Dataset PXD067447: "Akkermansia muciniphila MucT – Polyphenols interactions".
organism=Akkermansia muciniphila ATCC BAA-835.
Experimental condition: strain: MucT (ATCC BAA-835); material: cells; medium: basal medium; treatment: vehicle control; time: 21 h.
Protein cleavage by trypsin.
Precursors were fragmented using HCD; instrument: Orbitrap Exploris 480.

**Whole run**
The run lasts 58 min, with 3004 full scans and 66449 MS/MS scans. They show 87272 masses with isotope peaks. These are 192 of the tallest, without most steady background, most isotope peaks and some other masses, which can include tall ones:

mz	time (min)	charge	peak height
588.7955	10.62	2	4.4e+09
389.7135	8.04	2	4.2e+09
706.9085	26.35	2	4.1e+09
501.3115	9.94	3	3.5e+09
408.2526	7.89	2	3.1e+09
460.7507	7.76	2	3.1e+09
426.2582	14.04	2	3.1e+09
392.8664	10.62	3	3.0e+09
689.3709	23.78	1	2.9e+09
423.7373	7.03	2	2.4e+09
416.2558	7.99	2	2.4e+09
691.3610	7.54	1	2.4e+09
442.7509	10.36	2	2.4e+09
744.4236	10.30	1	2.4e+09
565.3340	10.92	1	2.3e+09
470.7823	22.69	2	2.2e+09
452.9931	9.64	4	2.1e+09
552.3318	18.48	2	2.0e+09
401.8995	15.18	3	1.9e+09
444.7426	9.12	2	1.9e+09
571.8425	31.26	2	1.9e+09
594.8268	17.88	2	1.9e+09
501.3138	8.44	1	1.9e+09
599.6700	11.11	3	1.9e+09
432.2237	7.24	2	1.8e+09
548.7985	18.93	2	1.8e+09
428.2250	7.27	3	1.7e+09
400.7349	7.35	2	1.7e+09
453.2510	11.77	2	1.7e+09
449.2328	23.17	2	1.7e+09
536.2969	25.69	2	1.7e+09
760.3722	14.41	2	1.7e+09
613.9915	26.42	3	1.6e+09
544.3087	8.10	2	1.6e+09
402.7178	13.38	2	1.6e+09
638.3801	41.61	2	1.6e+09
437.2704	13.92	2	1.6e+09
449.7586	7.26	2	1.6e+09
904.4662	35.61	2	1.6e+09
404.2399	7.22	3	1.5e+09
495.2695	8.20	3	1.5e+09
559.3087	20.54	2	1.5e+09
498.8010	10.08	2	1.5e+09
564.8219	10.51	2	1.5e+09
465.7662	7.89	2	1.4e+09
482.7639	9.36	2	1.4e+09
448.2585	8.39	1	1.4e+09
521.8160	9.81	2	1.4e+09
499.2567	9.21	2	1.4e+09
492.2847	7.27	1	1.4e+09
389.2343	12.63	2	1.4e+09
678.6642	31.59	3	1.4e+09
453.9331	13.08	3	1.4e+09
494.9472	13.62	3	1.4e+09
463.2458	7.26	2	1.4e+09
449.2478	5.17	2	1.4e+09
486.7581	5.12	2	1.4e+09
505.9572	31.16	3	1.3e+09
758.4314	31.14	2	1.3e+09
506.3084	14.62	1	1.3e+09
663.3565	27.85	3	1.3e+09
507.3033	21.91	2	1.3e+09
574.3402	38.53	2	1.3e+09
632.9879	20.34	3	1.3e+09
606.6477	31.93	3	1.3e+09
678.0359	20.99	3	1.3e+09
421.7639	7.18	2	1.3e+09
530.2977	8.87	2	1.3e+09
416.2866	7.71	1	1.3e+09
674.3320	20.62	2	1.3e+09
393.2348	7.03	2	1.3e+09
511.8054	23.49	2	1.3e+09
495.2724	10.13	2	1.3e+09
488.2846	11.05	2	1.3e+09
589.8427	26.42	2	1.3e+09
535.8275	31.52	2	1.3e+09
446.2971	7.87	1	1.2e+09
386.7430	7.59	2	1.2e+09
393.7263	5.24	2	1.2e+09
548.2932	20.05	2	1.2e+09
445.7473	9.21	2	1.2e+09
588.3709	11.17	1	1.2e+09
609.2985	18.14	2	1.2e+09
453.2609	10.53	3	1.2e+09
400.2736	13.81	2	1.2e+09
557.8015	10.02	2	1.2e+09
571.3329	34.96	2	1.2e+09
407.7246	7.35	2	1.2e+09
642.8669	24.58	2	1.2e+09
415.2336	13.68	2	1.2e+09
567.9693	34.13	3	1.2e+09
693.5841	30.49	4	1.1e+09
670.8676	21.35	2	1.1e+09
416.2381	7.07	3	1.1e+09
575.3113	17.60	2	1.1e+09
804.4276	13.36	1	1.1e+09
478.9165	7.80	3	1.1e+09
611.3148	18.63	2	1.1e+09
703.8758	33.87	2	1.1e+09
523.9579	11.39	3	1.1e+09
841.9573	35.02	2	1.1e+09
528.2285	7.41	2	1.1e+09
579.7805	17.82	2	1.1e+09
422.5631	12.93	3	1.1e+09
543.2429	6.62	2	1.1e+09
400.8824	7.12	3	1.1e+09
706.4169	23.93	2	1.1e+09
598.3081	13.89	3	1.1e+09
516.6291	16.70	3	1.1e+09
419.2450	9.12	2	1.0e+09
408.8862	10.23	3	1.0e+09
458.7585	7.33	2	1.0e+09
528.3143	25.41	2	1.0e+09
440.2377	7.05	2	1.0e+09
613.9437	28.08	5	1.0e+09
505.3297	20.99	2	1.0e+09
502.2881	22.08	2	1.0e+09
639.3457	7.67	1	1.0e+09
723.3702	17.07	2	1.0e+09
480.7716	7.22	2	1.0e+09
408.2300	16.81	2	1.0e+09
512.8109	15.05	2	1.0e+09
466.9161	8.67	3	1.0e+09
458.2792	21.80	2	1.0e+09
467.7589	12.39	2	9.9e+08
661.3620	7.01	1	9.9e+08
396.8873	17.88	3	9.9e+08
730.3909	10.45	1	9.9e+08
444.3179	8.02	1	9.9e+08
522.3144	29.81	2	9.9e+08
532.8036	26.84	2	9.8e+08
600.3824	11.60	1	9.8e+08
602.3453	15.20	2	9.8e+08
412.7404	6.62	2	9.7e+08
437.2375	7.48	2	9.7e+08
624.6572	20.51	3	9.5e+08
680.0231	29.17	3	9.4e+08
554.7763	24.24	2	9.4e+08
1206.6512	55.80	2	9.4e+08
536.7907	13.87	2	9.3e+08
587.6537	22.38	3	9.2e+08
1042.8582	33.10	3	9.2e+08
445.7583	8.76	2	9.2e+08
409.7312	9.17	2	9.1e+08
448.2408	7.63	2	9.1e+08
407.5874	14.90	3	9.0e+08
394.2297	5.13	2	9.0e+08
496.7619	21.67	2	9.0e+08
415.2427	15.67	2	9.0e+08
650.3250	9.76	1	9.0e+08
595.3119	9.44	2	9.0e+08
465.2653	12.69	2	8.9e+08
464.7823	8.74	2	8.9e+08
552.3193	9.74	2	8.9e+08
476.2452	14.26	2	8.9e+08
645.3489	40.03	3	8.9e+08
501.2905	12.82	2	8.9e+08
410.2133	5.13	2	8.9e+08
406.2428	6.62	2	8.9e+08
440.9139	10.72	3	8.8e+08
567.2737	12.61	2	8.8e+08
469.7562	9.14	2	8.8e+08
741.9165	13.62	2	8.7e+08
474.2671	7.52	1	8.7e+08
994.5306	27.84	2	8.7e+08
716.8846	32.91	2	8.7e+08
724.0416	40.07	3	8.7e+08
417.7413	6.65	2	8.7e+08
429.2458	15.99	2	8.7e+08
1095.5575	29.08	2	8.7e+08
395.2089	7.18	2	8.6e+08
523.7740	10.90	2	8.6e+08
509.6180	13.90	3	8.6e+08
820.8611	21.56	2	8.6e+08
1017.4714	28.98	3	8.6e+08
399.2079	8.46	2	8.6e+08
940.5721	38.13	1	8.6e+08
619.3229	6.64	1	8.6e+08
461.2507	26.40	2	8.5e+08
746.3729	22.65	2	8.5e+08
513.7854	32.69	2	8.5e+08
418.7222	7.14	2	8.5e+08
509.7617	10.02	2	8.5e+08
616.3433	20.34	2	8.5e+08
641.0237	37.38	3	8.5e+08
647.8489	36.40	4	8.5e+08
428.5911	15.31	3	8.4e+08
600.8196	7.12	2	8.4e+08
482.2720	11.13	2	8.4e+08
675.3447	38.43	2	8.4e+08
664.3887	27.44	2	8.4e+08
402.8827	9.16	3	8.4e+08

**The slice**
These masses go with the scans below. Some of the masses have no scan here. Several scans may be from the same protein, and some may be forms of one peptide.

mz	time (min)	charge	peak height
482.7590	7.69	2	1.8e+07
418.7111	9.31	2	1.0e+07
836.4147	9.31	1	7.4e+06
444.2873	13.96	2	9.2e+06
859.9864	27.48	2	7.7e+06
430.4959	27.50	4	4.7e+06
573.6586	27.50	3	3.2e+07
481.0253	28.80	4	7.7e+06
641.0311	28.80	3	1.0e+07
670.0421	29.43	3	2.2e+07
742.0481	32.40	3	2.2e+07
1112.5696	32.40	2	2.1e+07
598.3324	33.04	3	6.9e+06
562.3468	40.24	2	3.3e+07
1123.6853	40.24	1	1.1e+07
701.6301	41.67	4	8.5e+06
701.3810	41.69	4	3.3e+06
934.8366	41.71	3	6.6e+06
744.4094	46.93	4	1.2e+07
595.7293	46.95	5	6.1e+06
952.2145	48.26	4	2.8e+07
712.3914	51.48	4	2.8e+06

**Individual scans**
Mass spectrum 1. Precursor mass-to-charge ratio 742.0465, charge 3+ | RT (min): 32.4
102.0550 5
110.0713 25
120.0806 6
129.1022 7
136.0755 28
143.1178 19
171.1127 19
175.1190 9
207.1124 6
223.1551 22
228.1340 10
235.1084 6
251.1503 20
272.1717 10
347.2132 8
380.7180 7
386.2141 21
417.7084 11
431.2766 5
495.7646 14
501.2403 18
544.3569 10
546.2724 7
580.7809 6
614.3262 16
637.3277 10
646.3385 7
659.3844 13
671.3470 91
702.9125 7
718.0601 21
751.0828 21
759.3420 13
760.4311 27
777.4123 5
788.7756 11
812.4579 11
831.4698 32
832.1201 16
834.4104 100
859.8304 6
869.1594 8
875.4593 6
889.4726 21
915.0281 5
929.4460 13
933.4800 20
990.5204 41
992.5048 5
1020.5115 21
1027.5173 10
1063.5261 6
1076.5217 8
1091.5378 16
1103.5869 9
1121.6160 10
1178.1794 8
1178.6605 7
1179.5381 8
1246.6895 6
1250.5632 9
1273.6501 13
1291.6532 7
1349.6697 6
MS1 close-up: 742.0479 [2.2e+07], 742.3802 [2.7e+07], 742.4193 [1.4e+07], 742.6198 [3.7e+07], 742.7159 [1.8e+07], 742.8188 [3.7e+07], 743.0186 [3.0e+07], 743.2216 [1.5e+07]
Matched peaks:
mz,ion
175.1190,y1 +R
272.1717,y2 +P
386.2141,y3 +N
501.2403,y4 +D
614.3262,y5 +L
671.3470,y6 +G
834.4104,y7 +Y
417.7084,y7^2
933.4800,y8 +V
1020.5115,y9 +S
1349.6697,y12 +TDL
1027.5173,y19^2
171.1127,b2 +VA
228.1340,b3 +G
875.4593,b9
1091.5378,b11 +TD
546.2724,b11^2
1291.6532,b13 +LS
1273.6501,b13-H2O
637.3277,b13-H2O^2
143.1178,a2
120.0806,imm F
136.0755,imm Y
Possible peptides:
- VAGFASDKVTDLSVYGLDNPR [almost certain, 99%]
Probable second peptide in the scan: HILYTHRIEKLPLVDEHGVLAGLITETDIQKR (5+), giving b2 251.1503, y4 544.3569, y5 659.3844, y6 760.4311, y7 889.4726, y8 990.5204

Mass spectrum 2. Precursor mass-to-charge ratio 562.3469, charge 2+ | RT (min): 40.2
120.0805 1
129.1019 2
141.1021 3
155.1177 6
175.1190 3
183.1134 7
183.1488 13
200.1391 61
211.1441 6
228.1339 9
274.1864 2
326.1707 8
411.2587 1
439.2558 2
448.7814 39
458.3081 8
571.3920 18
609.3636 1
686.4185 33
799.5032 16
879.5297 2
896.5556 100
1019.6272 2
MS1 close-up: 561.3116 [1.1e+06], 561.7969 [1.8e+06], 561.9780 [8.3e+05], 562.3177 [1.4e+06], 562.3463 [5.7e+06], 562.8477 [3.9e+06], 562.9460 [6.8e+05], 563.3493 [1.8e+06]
Matched peaks:
mz,ion
175.1190,y1 +R
458.3081,y4 +GLL
571.3920,y5 +L
686.4185,y6 +D
799.5032,y7 +L
896.5556,y8 +P
448.7814,y8^2
228.1339,b2 +NI
879.5297,y8-NH3
200.1391,a2
183.1488,int(IP-CO)
211.1441,int(IP)
326.1707,int(PLD)
439.2558,int(IPLD)
609.3636,int(PLDLGL)
Possible peptides:
- NIPLDLGLLR [almost certain, 99%]

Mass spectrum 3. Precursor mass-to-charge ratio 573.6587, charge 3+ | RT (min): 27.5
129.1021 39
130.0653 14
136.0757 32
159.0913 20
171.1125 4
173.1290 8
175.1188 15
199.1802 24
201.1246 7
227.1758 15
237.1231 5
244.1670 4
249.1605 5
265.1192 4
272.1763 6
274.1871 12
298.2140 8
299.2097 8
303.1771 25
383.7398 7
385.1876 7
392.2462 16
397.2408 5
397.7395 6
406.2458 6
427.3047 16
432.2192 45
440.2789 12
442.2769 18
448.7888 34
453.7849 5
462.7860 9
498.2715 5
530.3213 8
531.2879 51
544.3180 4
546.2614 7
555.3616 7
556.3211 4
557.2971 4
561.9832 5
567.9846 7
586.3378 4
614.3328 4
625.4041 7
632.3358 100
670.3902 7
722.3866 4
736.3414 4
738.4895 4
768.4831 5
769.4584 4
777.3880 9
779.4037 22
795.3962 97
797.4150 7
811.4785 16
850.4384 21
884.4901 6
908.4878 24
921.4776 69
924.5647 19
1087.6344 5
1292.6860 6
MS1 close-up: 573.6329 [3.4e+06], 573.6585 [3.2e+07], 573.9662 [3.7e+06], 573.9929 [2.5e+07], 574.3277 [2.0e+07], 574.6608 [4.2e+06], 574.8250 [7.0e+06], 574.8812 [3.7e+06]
Matched peaks:
mz,ion
175.1188,y1 +R
303.1771,y3 +GA
432.2192,y4 +E
531.2879,y5 +V
632.3358,y6 +T
795.3962,y7 +Y
908.4878,y8 +L
299.2097,b3 +KGI
427.3047,b4 +K
625.4041,b6 +PT
811.4785,b7 +W
406.2458,b7^2
924.5647,b8 +L
462.7860,b8^2
1087.6344,b9 +Y
544.3180,b9^2
614.3328,y6-H2O
777.3880,y7-H2O
397.2408,b7-H2O^2
453.7849,b8-H2O^2
586.3378,b10-NH3^2
567.9846,precursor-NH3^3
171.1125,int(GI)
173.1290,int(TV-CO)
201.1246,int(TV)
237.1231,int(YT-CO)
265.1192,int(YT)
385.1876,int(PTW)
498.2715,int(PTWL)
136.0757,imm Y
159.0913,imm W
Possible peptides:
- KGIKPTWLYTVEGAR [almost certain, 99%]
Probable second peptide in the scan: IIAAGGYIDVR (2+), giving b2 227.1758, y2 274.1871, b3 298.2140, y6 722.3866, y7 779.4037, y8 850.4384, y9 921.4776

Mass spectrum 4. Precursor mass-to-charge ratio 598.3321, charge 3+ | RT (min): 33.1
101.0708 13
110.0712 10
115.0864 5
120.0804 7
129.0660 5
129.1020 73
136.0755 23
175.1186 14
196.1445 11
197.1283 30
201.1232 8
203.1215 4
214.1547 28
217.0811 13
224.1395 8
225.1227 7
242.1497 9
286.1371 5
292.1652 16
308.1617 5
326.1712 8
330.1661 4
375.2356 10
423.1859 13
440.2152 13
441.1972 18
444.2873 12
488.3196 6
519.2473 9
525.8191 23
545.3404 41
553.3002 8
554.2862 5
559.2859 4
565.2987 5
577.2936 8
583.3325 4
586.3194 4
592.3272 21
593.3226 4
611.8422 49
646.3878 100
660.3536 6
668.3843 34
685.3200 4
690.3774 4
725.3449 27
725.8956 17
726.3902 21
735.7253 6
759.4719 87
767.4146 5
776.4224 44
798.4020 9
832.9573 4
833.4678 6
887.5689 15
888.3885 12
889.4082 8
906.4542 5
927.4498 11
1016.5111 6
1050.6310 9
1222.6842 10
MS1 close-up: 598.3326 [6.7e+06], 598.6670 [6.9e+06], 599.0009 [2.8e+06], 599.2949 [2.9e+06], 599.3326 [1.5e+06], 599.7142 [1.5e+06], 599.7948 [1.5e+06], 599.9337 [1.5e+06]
Matched peaks:
mz,ion
175.1186,y1 +R
375.2356,y3 +SI
488.3196,y4 +L
545.3404,y5 +G
646.3878,y6 +T
759.4719,y7 +I
887.5689,y8 +K
444.2873,y8^2
1050.6310,y9 +Y
525.8191,y9^2
583.3325,y10^2 +D
1222.6842,y11 +G
611.8422,y11^2
668.3843,y12^2 +I
725.8956,y13^2 +D
776.4224,y14^2 +T
832.9573,y15^2 +L
242.1497,b2 +QL
767.4146,y14-H2O^2
224.1395,b2-H2O
225.1227,b2-NH3
326.1712,b3-NH3
440.2152,b4-H2O
441.1972,b4-NH3
553.3002,b5-H2O
554.2862,b5-NH3
725.3449,b7-H2O
1016.5111,b9-H2O
565.2987,b10-H2O^2
101.0708,a1
214.1547,a2
592.3272,precursor-H2O^3
201.1232,int(LS)
217.0811,int(TD)
286.1371,int(DIG)
292.1652,int(YK)
330.1661,int(LTD)
136.0755,imm Y
Possible peptides:
- QLTDIGDYKITGLSIR [almost certain, 99%]

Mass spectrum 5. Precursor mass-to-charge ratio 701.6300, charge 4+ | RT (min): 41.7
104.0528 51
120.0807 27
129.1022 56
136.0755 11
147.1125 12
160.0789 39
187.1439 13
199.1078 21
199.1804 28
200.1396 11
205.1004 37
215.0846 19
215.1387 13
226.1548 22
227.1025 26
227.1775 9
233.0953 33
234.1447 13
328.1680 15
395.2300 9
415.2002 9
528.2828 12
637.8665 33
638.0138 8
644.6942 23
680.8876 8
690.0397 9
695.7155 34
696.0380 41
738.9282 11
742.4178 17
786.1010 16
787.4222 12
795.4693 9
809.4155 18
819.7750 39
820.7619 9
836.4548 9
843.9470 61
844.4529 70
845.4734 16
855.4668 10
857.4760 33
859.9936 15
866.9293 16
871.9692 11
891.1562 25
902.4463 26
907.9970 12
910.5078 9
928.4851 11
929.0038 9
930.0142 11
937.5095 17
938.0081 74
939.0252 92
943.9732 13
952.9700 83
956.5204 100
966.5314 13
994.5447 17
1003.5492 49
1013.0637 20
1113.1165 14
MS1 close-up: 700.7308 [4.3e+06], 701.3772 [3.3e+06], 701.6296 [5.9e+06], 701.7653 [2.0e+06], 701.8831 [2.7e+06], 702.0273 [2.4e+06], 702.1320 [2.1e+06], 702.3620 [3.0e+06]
Matched peaks:
mz,ion
147.1125,y1 +K
234.1447,y2 +S
528.2828,y4 +FF
637.8665,y11^2
843.9470,y15^2
907.9970,y16^2 +K
956.5204,y17^2 +P
638.0138,y17^3
1013.0637,y18^2 +L
1113.1165,y20^2 +SL
742.4178,y20^3
786.1010,y21^3 +M
819.7750,y22^3 +T
857.4760,y23^3 +L
891.1562,y24^3 +T
233.0953,b2 +MT
129.1022,y1-H2O
1003.5492,y9-H2O
215.0846,b2-H2O
328.1680,b3-H2O
205.1004,a2
187.1439,int(TL-CO)
199.1078,int(EP-CO)
199.1804,int(LL-CO)
215.1387,int(TL)
226.1548,int(PK)
227.1025,int(EP)
227.1775,int(LL)
395.2300,int(PPVT)
104.0528,imm M
120.0807,imm F
844.4529,y15^2 iso1
Possible peptides:
- MTLTMSLLPKPGEEPRPPVTVFFSK with an M+1 precursor [almost certain, 99%]

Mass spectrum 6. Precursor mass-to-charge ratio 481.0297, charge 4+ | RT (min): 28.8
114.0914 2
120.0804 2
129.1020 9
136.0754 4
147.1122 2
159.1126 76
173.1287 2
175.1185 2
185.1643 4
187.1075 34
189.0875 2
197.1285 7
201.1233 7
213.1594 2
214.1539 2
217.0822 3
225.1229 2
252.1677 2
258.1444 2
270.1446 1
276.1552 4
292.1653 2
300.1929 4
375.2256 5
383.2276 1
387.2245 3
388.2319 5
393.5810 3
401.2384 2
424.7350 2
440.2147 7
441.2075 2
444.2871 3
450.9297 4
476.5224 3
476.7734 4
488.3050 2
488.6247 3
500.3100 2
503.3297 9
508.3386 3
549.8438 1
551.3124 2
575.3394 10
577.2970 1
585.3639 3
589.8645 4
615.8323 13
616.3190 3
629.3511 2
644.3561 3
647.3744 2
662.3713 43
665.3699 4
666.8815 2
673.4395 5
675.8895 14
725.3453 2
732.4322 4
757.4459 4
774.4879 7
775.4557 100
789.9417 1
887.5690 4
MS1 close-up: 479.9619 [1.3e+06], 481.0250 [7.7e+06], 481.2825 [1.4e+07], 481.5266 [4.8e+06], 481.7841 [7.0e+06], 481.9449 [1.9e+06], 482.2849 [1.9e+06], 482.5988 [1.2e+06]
Relative to scan 4, this peptide measures about 128.12 Da heavier. Shifted by that mass, divided by the ion's charge: scan 4's y5 to 673.4395 (y6 here), y6 to 774.4879 (y7 here), y7 to 887.5690 (y8 here), y8^2 to 508.3386 (y9^2 here), y9^2 to 589.8645 (y10^2 here).
Matched peaks:
mz,ion
147.1122,y1 +K
503.3297,y4 +SIR
252.1677,y4^2
673.4395,y6 +GL
774.4879,y7 +T
887.5690,y8 +I
444.2871,y8^2
508.3386,y9^2 +K
589.8645,y10^2 +Y
393.5810,y10^3
647.3744,y11^2 +D
675.8895,y12^2 +G
450.9297,y12^3
732.4322,y13^2 +I
488.6247,y13^3
789.9417,y14^2 +D
129.1020,y1-H2O
300.1929,y5-NH3^2
757.4459,y7-NH3
666.8815,y12-H2O^2
225.1229,b2-NH3
440.2147,b4-H2O
725.3453,b7-H2O
615.8323,b11-H2O^2
616.3190,b11-NH3^2
214.1539,a2
476.5224,precursor-H2O^4
476.7734,precursor-NH3^4
258.1444,int(GLS)
136.0754,imm Y
Possible peptides:
- QLTDIGDYKITGLSIRK [highly likely, 90%]

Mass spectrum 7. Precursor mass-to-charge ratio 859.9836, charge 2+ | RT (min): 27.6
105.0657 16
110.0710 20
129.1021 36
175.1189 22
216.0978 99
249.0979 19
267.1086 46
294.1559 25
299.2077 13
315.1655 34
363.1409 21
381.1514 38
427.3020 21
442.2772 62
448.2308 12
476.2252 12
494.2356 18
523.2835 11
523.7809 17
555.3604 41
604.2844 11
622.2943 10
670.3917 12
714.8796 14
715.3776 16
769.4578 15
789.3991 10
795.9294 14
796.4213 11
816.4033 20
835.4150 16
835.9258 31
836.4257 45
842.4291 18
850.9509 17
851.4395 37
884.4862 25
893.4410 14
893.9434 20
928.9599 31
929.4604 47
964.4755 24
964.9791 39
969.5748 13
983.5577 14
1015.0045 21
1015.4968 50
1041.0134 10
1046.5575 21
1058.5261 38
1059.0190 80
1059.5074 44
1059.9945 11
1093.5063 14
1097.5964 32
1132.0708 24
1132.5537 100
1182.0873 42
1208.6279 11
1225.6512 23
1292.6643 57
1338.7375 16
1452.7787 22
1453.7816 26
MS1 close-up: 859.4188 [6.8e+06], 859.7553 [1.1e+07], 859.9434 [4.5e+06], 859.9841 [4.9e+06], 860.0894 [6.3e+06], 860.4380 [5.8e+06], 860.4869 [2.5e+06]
The same neutral mass as scan 3, at another charge and at about the same time. Recurring here: scan 3's b3, b4 and y1.
Matched peaks:
mz,ion
175.1189,y1 +R
1292.6643,y11
795.9294,y14^2 +GIK
299.2077,b3 +KGI
427.3020,b4 +K
Possible peptides:
- KGIKPTWLYTVEGAR [highly likely, 90%]

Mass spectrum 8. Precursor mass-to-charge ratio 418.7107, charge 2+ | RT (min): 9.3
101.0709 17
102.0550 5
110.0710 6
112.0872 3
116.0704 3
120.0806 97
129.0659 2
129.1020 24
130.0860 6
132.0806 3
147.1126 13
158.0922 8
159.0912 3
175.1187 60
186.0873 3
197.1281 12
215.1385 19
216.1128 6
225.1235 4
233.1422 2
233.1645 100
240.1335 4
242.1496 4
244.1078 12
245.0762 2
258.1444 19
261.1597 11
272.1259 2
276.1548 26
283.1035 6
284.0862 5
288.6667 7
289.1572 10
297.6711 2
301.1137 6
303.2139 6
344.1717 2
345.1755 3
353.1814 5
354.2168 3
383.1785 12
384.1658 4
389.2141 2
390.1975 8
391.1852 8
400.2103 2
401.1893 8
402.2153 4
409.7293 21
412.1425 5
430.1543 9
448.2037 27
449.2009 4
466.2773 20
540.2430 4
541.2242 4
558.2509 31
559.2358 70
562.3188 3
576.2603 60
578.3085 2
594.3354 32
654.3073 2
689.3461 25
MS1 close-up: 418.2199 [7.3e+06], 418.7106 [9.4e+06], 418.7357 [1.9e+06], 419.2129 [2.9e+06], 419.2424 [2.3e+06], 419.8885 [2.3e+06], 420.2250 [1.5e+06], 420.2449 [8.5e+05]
Matched peaks:
mz,ion
147.1126,y1 +K
276.1548,y2 +E
391.1852,y3 +D
448.2037,y4 +G
576.2603,y5 +Q
689.3461,y6 +I
345.1755,y6^2
261.1597,b2 +FI
389.2141,b3 +Q
129.1020,y1-H2O
130.0860,y1-NH3
258.1444,y2-H2O
558.2509,y5-H2O
559.2358,y5-NH3
233.1645,a2
158.0922,int(QG-CO)
186.0873,int(QG)
242.1496,int(IQ)
245.0762,int(DE)
301.1137,int(QGD)
430.1543,int(QGDE)
101.0709,imm Q
102.0550,imm E
120.0806,imm F
Possible peptides:
- FIQGDEK [almost certain, 99%]

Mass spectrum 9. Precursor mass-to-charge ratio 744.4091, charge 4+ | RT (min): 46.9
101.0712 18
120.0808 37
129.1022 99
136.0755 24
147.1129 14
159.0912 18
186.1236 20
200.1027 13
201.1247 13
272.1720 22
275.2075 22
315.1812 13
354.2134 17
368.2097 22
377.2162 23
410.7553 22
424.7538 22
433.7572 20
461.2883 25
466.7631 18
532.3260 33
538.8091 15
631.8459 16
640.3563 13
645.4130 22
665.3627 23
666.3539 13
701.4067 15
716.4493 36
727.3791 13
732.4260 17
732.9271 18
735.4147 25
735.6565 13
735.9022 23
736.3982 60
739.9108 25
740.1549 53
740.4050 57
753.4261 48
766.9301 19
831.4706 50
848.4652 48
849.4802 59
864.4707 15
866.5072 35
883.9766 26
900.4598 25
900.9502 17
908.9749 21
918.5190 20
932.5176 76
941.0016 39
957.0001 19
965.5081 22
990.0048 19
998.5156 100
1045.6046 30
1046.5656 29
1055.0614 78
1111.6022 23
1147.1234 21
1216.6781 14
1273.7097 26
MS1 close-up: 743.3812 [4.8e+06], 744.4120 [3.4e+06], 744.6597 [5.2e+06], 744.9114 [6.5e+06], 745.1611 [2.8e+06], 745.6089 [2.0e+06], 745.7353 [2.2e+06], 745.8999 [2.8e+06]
Matched peaks:
mz,ion
147.1129,y1 +K
275.2075,y2 +K
461.2883,y3 +W
532.3260,y4 +A
645.4130,y5 +L
716.4493,y6 +A
831.4706,y7 +D
932.5176,y8 +T
466.7631,y8^2
1045.6046,y9 +L
1273.7097,y11 +DL
701.4067,y12^2 +K
766.9301,y13^2 +M
848.4652,y14^2 +Y
883.9766,y15^2 +A
941.0016,y16^2 +N
998.5156,y17^2 +D
1055.0614,y18^2 +L
1111.6022,y19^2 +I
1147.1234,y20^2 +A
200.1027,b2 +QA
753.4261,b8
377.2162,b8^2
866.5072,b9 +I
433.7572,b9^2
640.3563,b13^2
908.9749,b17^2
965.5081,b18^2 +L
129.1022,y1-H2O
990.0048,y17-NH3^2
665.3627,b7-NH3
735.4147,b8-H2O
736.3982,b8-NH3
368.2097,b8-H2O^2
849.4802,b9-NH3
424.7538,b9-H2O^2
538.8091,b11-H2O^2
631.8459,b13-NH3^2
900.4598,b17-NH3^2
957.0001,b18-NH3^2
101.0712,a1
739.9108,precursor-H2O^4
740.1549,precursor-NH3^4
186.1236,int(GK)
201.1247,int(TV)
315.1812,int(WK)
354.2134,int(AGKP)
136.0755,imm Y
159.0912,imm W
740.4050,precursor-NH3^4 iso1
Possible peptides:
- QAGKPTVAILDNAYMKDLLTDALAWKK [almost certain, 99%]

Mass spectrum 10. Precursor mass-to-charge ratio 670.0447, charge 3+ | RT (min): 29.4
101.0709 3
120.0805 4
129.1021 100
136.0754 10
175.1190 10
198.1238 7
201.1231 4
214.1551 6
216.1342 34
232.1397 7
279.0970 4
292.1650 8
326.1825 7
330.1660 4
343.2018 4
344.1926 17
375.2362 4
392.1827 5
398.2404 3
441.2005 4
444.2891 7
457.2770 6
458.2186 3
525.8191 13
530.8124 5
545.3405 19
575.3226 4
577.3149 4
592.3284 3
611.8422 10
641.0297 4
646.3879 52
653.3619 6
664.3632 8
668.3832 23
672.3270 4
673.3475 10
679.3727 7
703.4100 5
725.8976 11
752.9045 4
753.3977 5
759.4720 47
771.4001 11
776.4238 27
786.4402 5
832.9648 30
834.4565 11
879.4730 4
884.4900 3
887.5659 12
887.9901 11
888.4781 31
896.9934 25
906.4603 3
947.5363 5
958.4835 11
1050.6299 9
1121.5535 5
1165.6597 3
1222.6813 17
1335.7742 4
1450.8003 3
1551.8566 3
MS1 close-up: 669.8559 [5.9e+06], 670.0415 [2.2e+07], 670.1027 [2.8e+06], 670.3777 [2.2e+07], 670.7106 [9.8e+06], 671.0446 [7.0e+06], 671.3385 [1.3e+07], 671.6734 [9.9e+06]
Compared with scan 4, the neutral mass is about 215.14 Da heavier. Recurring here: scan 4's y9, y9^2, y11, y11^2, y12^2, y13^2, y14^2 and y15^2. Shifted by that mass: that scan's b2 to 457.2770 (b4 here).
Matched peaks:
mz,ion
175.1190,y1 +R
375.2362,y3 +SI
545.3405,y5 +GL
646.3879,y6 +T
759.4720,y7 +I
887.5659,y8 +K
444.2891,y8^2
1050.6299,y9 +Y
525.8191,y9^2
1165.6597,y10 +D
1222.6813,y11 +G
611.8422,y11^2
1335.7742,y12 +I
668.3832,y12^2
1450.8003,y13 +D
725.8976,y13^2
776.4238,y14^2 +T
832.9648,y15^2 +L
896.9934,y16^2 +Q
641.0297,y17^3 +K
216.1342,b2 +SK
344.1926,b3 +Q
457.2770,b4 +L
673.3475,b6 +TD
786.4402,b7 +I
958.4835,b9 +GD
1121.5535,b10 +Y
887.9901,y16-H2O^2
888.4781,y16-NH3^2
198.1238,b2-H2O
326.1825,b3-H2O
664.3632,precursor-NH3^3
201.1231,int(LS)
279.0970,int(DY)
292.1650,int(YK)
330.1660,int(LTD)
101.0709,imm Q
136.0754,imm Y
Possible peptides:
- SKQLTDIGDYKITGLSIR [almost certain, 99%]

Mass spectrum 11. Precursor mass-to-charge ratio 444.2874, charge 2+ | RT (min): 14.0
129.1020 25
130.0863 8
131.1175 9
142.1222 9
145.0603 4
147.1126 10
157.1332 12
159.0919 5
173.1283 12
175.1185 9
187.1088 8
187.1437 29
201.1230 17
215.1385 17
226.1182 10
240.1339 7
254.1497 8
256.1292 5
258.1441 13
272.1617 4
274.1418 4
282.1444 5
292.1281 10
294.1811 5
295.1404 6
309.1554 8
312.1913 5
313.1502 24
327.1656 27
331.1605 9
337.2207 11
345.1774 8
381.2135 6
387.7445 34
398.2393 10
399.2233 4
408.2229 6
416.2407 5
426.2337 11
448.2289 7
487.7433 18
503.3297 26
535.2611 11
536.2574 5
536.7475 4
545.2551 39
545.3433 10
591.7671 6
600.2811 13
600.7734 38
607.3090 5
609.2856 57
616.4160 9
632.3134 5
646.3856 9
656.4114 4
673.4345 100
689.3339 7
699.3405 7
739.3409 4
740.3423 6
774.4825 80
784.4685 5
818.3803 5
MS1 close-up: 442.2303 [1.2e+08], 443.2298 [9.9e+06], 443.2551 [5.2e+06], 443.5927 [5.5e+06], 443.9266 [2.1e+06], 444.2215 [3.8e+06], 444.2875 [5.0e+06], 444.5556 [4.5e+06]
Against scan 6, this peptide measures about 1033.53 Da lighter. Shared peaks include that scan's y1, y4, y6 and y7.
Matched peaks:
mz,ion
147.1126,y1 +K
503.3297,y4 +SIR
616.4160,y5 +L
673.4345,y6 +G
337.2207,y6^2
774.4825,y7 +T
387.7445,y7^2
215.1385,b2 +IT
272.1617,b3 +G
129.1020,y1-H2O
130.0863,y1-NH3
656.4114,y6-NH3
254.1497,b3-H2O
187.1437,a2
240.1339,int(GLS-H2O)
258.1441,int(GLS)
Possible peptides:
- ITGLSIRK [almost certain, 99%]
Probable second peptide in the scan: LQDREGPSWSR (3+), giving y1 175.1185, y3 448.2289, y4 535.2611, y5 632.3134, y6 689.3339, b6 699.3405, y7 818.3803

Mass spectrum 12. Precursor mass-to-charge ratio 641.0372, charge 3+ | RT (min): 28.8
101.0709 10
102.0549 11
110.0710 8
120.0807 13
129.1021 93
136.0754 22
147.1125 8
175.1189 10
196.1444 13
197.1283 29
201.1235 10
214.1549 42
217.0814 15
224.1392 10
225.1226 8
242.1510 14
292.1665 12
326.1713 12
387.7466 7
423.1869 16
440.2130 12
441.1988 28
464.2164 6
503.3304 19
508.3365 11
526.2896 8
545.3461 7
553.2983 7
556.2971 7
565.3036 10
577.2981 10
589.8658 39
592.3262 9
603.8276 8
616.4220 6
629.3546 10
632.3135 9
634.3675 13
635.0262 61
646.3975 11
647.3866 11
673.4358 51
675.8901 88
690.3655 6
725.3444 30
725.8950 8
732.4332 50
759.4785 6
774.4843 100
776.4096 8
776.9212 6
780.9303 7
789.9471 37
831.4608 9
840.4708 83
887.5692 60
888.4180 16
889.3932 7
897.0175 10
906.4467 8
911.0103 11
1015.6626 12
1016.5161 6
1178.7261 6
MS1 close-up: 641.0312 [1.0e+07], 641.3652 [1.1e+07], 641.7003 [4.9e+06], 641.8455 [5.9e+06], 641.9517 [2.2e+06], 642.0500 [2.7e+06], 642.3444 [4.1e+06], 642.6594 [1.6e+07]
Same neutral mass as scan 6, at another charge and at about the same time. Recurring here: that scan's y7, y8, y9^2, y10^2, y11^2, y12^2, y13^2 and y14^2.
Matched peaks:
mz,ion
147.1125,y1 +K
503.3304,y4 +SIR
673.4358,y6 +GL
774.4843,y7 +T
387.7466,y7^2
887.5692,y8 +I
1015.6626,y9 +K
508.3365,y9^2
1178.7261,y10 +Y
589.8658,y10^2
647.3866,y11^2 +D
675.8901,y12^2 +G
732.4332,y13^2 +I
789.9471,y14^2 +D
840.4708,y15^2 +T
897.0175,y16^2 +L
242.1510,b2 +QL
129.1021,y1-H2O
831.4608,y15-H2O^2
224.1392,b2-H2O
225.1226,b2-NH3
326.1713,b3-NH3
440.2130,b4-H2O
441.1988,b4-NH3
553.2983,b5-H2O
725.3444,b7-H2O
888.4180,b8-H2O
889.3932,b8-NH3
1016.5161,b9-H2O
565.3036,b10-H2O^2
101.0709,a1
214.1549,a2
635.0262,precursor-H2O^3
201.1235,int(LS)
217.0814,int(TD)
292.1665,int(YK)
464.2164,int(GDYK)
136.0754,imm Y
Possible peptides:
- QLTDIGDYKITGLSIRK [highly likely, 90%]

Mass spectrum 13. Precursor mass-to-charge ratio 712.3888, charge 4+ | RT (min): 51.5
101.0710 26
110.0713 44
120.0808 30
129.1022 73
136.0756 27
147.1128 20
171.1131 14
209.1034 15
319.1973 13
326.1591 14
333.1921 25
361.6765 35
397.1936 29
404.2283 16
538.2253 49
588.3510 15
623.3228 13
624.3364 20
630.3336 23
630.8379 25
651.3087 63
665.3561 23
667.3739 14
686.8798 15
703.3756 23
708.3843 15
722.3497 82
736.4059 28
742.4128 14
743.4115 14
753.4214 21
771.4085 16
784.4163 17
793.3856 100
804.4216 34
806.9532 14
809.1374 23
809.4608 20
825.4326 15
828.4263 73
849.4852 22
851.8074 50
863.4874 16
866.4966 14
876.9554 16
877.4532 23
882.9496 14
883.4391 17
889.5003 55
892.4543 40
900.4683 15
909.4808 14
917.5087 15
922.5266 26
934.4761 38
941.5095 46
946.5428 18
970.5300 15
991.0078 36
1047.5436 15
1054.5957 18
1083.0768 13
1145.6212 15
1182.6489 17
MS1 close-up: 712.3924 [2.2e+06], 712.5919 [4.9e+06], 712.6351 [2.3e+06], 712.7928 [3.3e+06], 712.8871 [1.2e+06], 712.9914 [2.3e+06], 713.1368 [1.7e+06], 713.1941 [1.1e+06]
Relative to scan 9, this peptide measures about 128.08 Da lighter. Recurring here: scan 9's b8, b9 and y1. Moved by the same mass, divided by the ion's charge: scan 9's y7 to 703.3756 (y6 here), y8 to 804.4216 (y7 here), y9 to 917.5087 (y8 here), y11 to 1145.6212 (y10 here), y14^2 to 784.4163 (y13^2 here).
Matched peaks:
mz,ion
147.1128,y1 +K
333.1921,y2 +W
404.2283,y3 +A
588.3510,y5 +AL
703.3756,y6 +D
804.4216,y7 +T
917.5087,y8 +L
1145.6212,y10 +DL
784.4163,y13^2 +YMK
876.9554,y15^2 +NA
934.4761,y16^2 +D
623.3228,y16^3
991.0078,y17^2 +L
1047.5436,y18^2 +I
1083.0768,y19^2 +A
753.4214,b8
866.4966,b9 +I
129.1022,y1-H2O
900.4683,y8-NH3
665.3561,b7-NH3
736.4059,b8-NH3
849.4852,b9-NH3
101.0710,a1
136.0756,imm Y
877.4532,y15^2 iso1
Possible peptides:
- QAGKPTVAILDNAYMKDLLTDALAWK [highly likely, 90%]
Probable second peptide in the scan: HAEEALAAVLESIKEGVKESGKVQIIGFGTFATK (5+), giving b2 209.1034, y3 319.1973, b5 538.2253, y6 624.3364, b6 651.3087, b7 722.3497, y7 771.4085, b8 793.3856, y8 828.4263, b9 892.4543, y9 941.5095, y10 1054.5957, y11 1182.6489

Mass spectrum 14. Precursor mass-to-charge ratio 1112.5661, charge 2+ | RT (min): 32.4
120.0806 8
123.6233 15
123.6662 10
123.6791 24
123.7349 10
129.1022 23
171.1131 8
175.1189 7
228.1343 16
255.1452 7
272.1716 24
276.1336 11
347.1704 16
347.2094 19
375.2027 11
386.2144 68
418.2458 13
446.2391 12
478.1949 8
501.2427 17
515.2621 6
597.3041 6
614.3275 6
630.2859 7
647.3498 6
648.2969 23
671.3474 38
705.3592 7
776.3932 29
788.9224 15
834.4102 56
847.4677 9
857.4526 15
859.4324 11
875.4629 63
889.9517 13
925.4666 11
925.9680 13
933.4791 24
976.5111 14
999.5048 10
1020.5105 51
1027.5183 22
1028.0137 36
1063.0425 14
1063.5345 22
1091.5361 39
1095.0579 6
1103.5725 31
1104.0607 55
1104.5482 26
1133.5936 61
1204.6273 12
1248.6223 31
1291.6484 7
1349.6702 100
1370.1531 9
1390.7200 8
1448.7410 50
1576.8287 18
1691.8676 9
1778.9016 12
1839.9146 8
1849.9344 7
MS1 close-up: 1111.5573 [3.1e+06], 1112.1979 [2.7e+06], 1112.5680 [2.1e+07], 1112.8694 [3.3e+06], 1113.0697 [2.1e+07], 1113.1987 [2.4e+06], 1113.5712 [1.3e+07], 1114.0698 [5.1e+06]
The same neutral mass as scan 1, in a different charge state and at about the same time. The peaks in common include scan 1's y4, y5, y6, y7, y8, y9, y12 and y19^2.
Matched peaks:
mz,ion
175.1189,y1 +R
272.1716,y2 +P
386.2144,y3 +N
501.2427,y4 +D
614.3275,y5 +L
671.3474,y6 +G
834.4102,y7 +Y
933.4791,y8 +V
1020.5105,y9 +S
1133.5936,y10 +L
1248.6223,y11 +D
1349.6702,y12 +T
1448.7410,y13 +V
1576.8287,y14 +K
788.9224,y14^2
1691.8676,y15 +D
1778.9016,y16 +S
889.9517,y16^2
1849.9344,y17 +A
925.4666,y17^2
1027.5183,y19^2 +GF
1063.0425,y20^2 +A
171.1131,b2 +VA
228.1343,b3 +G
375.2027,b4 +F
446.2391,b5 +A
648.2969,b7 +SD
776.3932,b8 +K
875.4629,b9 +V
976.5111,b10 +T
1091.5361,b11 +D
1204.6273,b12 +L
1291.6484,b13 +S
1390.7200,b14 +V
255.1452,y2-NH3
597.3041,y5-NH3
515.2621,b6-H2O
630.2859,b7-H2O
857.4526,b9-H2O
347.2094,a4
418.2458,a5
847.4677,a9
1104.0607,precursor-NH3^2
276.1336,int(AGF)
347.1704,int(AGFA)
120.0806,imm F
925.9680,y17^2 iso1
1028.0137,y19^2 iso1
Possible peptides:
- VAGFASDKVTDLSVYGLDNPR [almost certain, 99%]

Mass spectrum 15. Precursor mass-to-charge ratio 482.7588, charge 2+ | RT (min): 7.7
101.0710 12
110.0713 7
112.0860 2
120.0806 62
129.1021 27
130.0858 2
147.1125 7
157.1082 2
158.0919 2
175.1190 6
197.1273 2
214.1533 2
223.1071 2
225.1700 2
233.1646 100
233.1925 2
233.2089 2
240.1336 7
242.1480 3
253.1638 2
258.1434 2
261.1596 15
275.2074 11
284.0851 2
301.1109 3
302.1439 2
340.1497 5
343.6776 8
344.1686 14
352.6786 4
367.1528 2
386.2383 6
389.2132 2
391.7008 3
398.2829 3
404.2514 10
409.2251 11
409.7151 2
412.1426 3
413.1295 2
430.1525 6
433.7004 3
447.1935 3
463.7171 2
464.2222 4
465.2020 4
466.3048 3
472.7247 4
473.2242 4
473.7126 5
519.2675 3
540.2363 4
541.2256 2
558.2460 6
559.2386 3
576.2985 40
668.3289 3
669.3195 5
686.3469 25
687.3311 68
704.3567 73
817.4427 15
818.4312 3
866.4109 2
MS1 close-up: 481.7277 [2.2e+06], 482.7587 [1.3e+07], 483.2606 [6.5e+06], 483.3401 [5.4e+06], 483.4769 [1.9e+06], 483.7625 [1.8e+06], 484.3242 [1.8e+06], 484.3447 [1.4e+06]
Compared with scan 8, the neutral mass is about 128.10 Da heavier. Shared peaks include scan 8's b2, b3 and y1. Shifted by that mass, divided by the ion's charge: that scan's y2 to 404.2514 (y3 here), y4 to 576.2985 (y5 here), y5 to 704.3567 (y6 here), y6 to 817.4427 (y7 here), y6^2 to 409.2251 (y7^2 here).
Matched peaks:
mz,ion
147.1125,y1 +K
275.2074,y2 +K
404.2514,y3 +E
576.2985,y5 +GD
704.3567,y6 +Q
352.6786,y6^2
817.4427,y7 +I
409.2251,y7^2
261.1596,b2 +FI
389.2132,b3 +Q
129.1021,y1-H2O
130.0858,y1-NH3
386.2383,y3-H2O
686.3469,y6-H2O
687.3311,y6-NH3
343.6776,y6-H2O^2
344.1686,y6-NH3^2
233.1646,a2
214.1533,int(IQ-CO)
240.1336,int(EK-H2O)
242.1480,int(IQ)
258.1434,int(EK)
101.0710,imm Q
120.0806,imm F
Possible peptides:
- FIQGDEKK [almost certain, 99%]

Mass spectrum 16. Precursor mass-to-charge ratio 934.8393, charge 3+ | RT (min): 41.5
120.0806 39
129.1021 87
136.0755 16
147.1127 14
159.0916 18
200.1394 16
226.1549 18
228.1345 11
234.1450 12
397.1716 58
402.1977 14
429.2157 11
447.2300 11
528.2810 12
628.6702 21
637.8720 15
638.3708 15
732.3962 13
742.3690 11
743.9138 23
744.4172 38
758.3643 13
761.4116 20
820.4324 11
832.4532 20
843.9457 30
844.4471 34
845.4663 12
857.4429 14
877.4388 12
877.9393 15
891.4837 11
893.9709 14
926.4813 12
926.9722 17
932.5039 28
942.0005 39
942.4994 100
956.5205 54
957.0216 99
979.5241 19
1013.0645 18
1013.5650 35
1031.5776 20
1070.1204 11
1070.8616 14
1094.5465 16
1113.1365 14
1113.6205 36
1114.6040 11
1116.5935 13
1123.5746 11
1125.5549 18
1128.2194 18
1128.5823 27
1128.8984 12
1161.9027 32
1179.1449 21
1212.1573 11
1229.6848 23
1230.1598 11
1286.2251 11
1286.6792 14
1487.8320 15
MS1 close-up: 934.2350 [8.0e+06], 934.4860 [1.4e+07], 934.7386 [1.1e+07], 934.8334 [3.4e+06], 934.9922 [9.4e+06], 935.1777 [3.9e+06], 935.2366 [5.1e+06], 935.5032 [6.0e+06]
Matched peaks:
mz,ion
147.1127,y1 +K
234.1450,y2 +S
528.2810,y4 +FF
637.8720,y11^2
843.9457,y15^2
956.5205,y17^2 +PK
1013.0645,y18^2 +L
447.2300,b4
129.1021,y1-H2O
429.2157,b4-H2O
979.5241,b18-H2O^2
120.0806,imm F
638.3708,y11^2 iso1
844.4471,y15^2 iso1
957.0216,y17^2 iso1
1013.5650,y18^2 iso1
Possible peptides:
- MTLTMSLLPKPGEEPRPPVTVFFSK [highly likely, 90%]
Probable second peptide in the scan: SGKEQDIVLNMFKFDVPPSDPGTSLVSLSDRNLK (4+), giving b4 402.1977, y6 732.3962, b7 758.3643, b8 857.4429

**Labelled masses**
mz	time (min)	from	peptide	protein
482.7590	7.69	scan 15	FIQGDEKK	DUF4340 domain-containing protein (B2UL64)
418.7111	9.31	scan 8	FIQGDEK	DUF4340 domain-containing protein (B2UL64)
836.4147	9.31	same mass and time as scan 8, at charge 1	FIQGDEK	DUF4340 domain-containing protein (B2UL64)
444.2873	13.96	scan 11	ITGLSIRK	DUF4340 domain-containing protein (B2UL64)
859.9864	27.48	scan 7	KGIKPTWLYTVEGAR	DUF4340 domain-containing protein (B2UL64)
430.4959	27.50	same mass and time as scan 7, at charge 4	KGIKPTWLYTVEGAR	DUF4340 domain-containing protein (B2UL64)
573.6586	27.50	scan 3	KGIKPTWLYTVEGAR	DUF4340 domain-containing protein (B2UL64)
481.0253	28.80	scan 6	QLTDIGDYKITGLSIRK	DUF4340 domain-containing protein (B2UL64)
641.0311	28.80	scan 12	QLTDIGDYKITGLSIRK	DUF4340 domain-containing protein (B2UL64)
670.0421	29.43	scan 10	SKQLTDIGDYKITGLSIR	DUF4340 domain-containing protein (B2UL64)
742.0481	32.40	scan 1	VAGFASDKVTDLSVYGLDNPR	DUF4340 domain-containing protein (B2UL64)
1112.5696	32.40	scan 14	VAGFASDKVTDLSVYGLDNPR	DUF4340 domain-containing protein (B2UL64)
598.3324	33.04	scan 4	QLTDIGDYKITGLSIR	DUF4340 domain-containing protein (B2UL64)
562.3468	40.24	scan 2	NIPLDLGLLR	DUF4340 domain-containing protein (B2UL64)
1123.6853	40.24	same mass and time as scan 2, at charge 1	NIPLDLGLLR	DUF4340 domain-containing protein (B2UL64)
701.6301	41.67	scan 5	MTLTMSLLPKPGEEPRPPVTVFFSK with an M+1 precursor	DUF4340 domain-containing protein (B2UL64)
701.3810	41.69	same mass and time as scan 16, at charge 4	MTLTMSLLPKPGEEPRPPVTVFFSK	DUF4340 domain-containing protein (B2UL64)
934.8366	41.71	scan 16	MTLTMSLLPKPGEEPRPPVTVFFSK	DUF4340 domain-containing protein (B2UL64)
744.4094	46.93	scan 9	QAGKPTVAILDNAYMKDLLTDALAWKK	DUF4340 domain-containing protein (B2UL64)
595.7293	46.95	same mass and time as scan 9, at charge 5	QAGKPTVAILDNAYMKDLLTDALAWKK	DUF4340 domain-containing protein (B2UL64)
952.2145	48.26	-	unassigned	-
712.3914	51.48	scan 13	QAGKPTVAILDNAYMKDLLTDALAWK	DUF4340 domain-containing protein (B2UL64)

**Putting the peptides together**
- Scans 1, 2, 3, 4, 5, 6, 7, 8, 9, 10, 11, 12, 13, 14, 15 and 16: 12 peptides of DUF4340 domain-containing protein (Amuc_0006, B2UL64). These scans cover residues 354-382, 393-414, 435-480 and 490-516 of its 684 residues.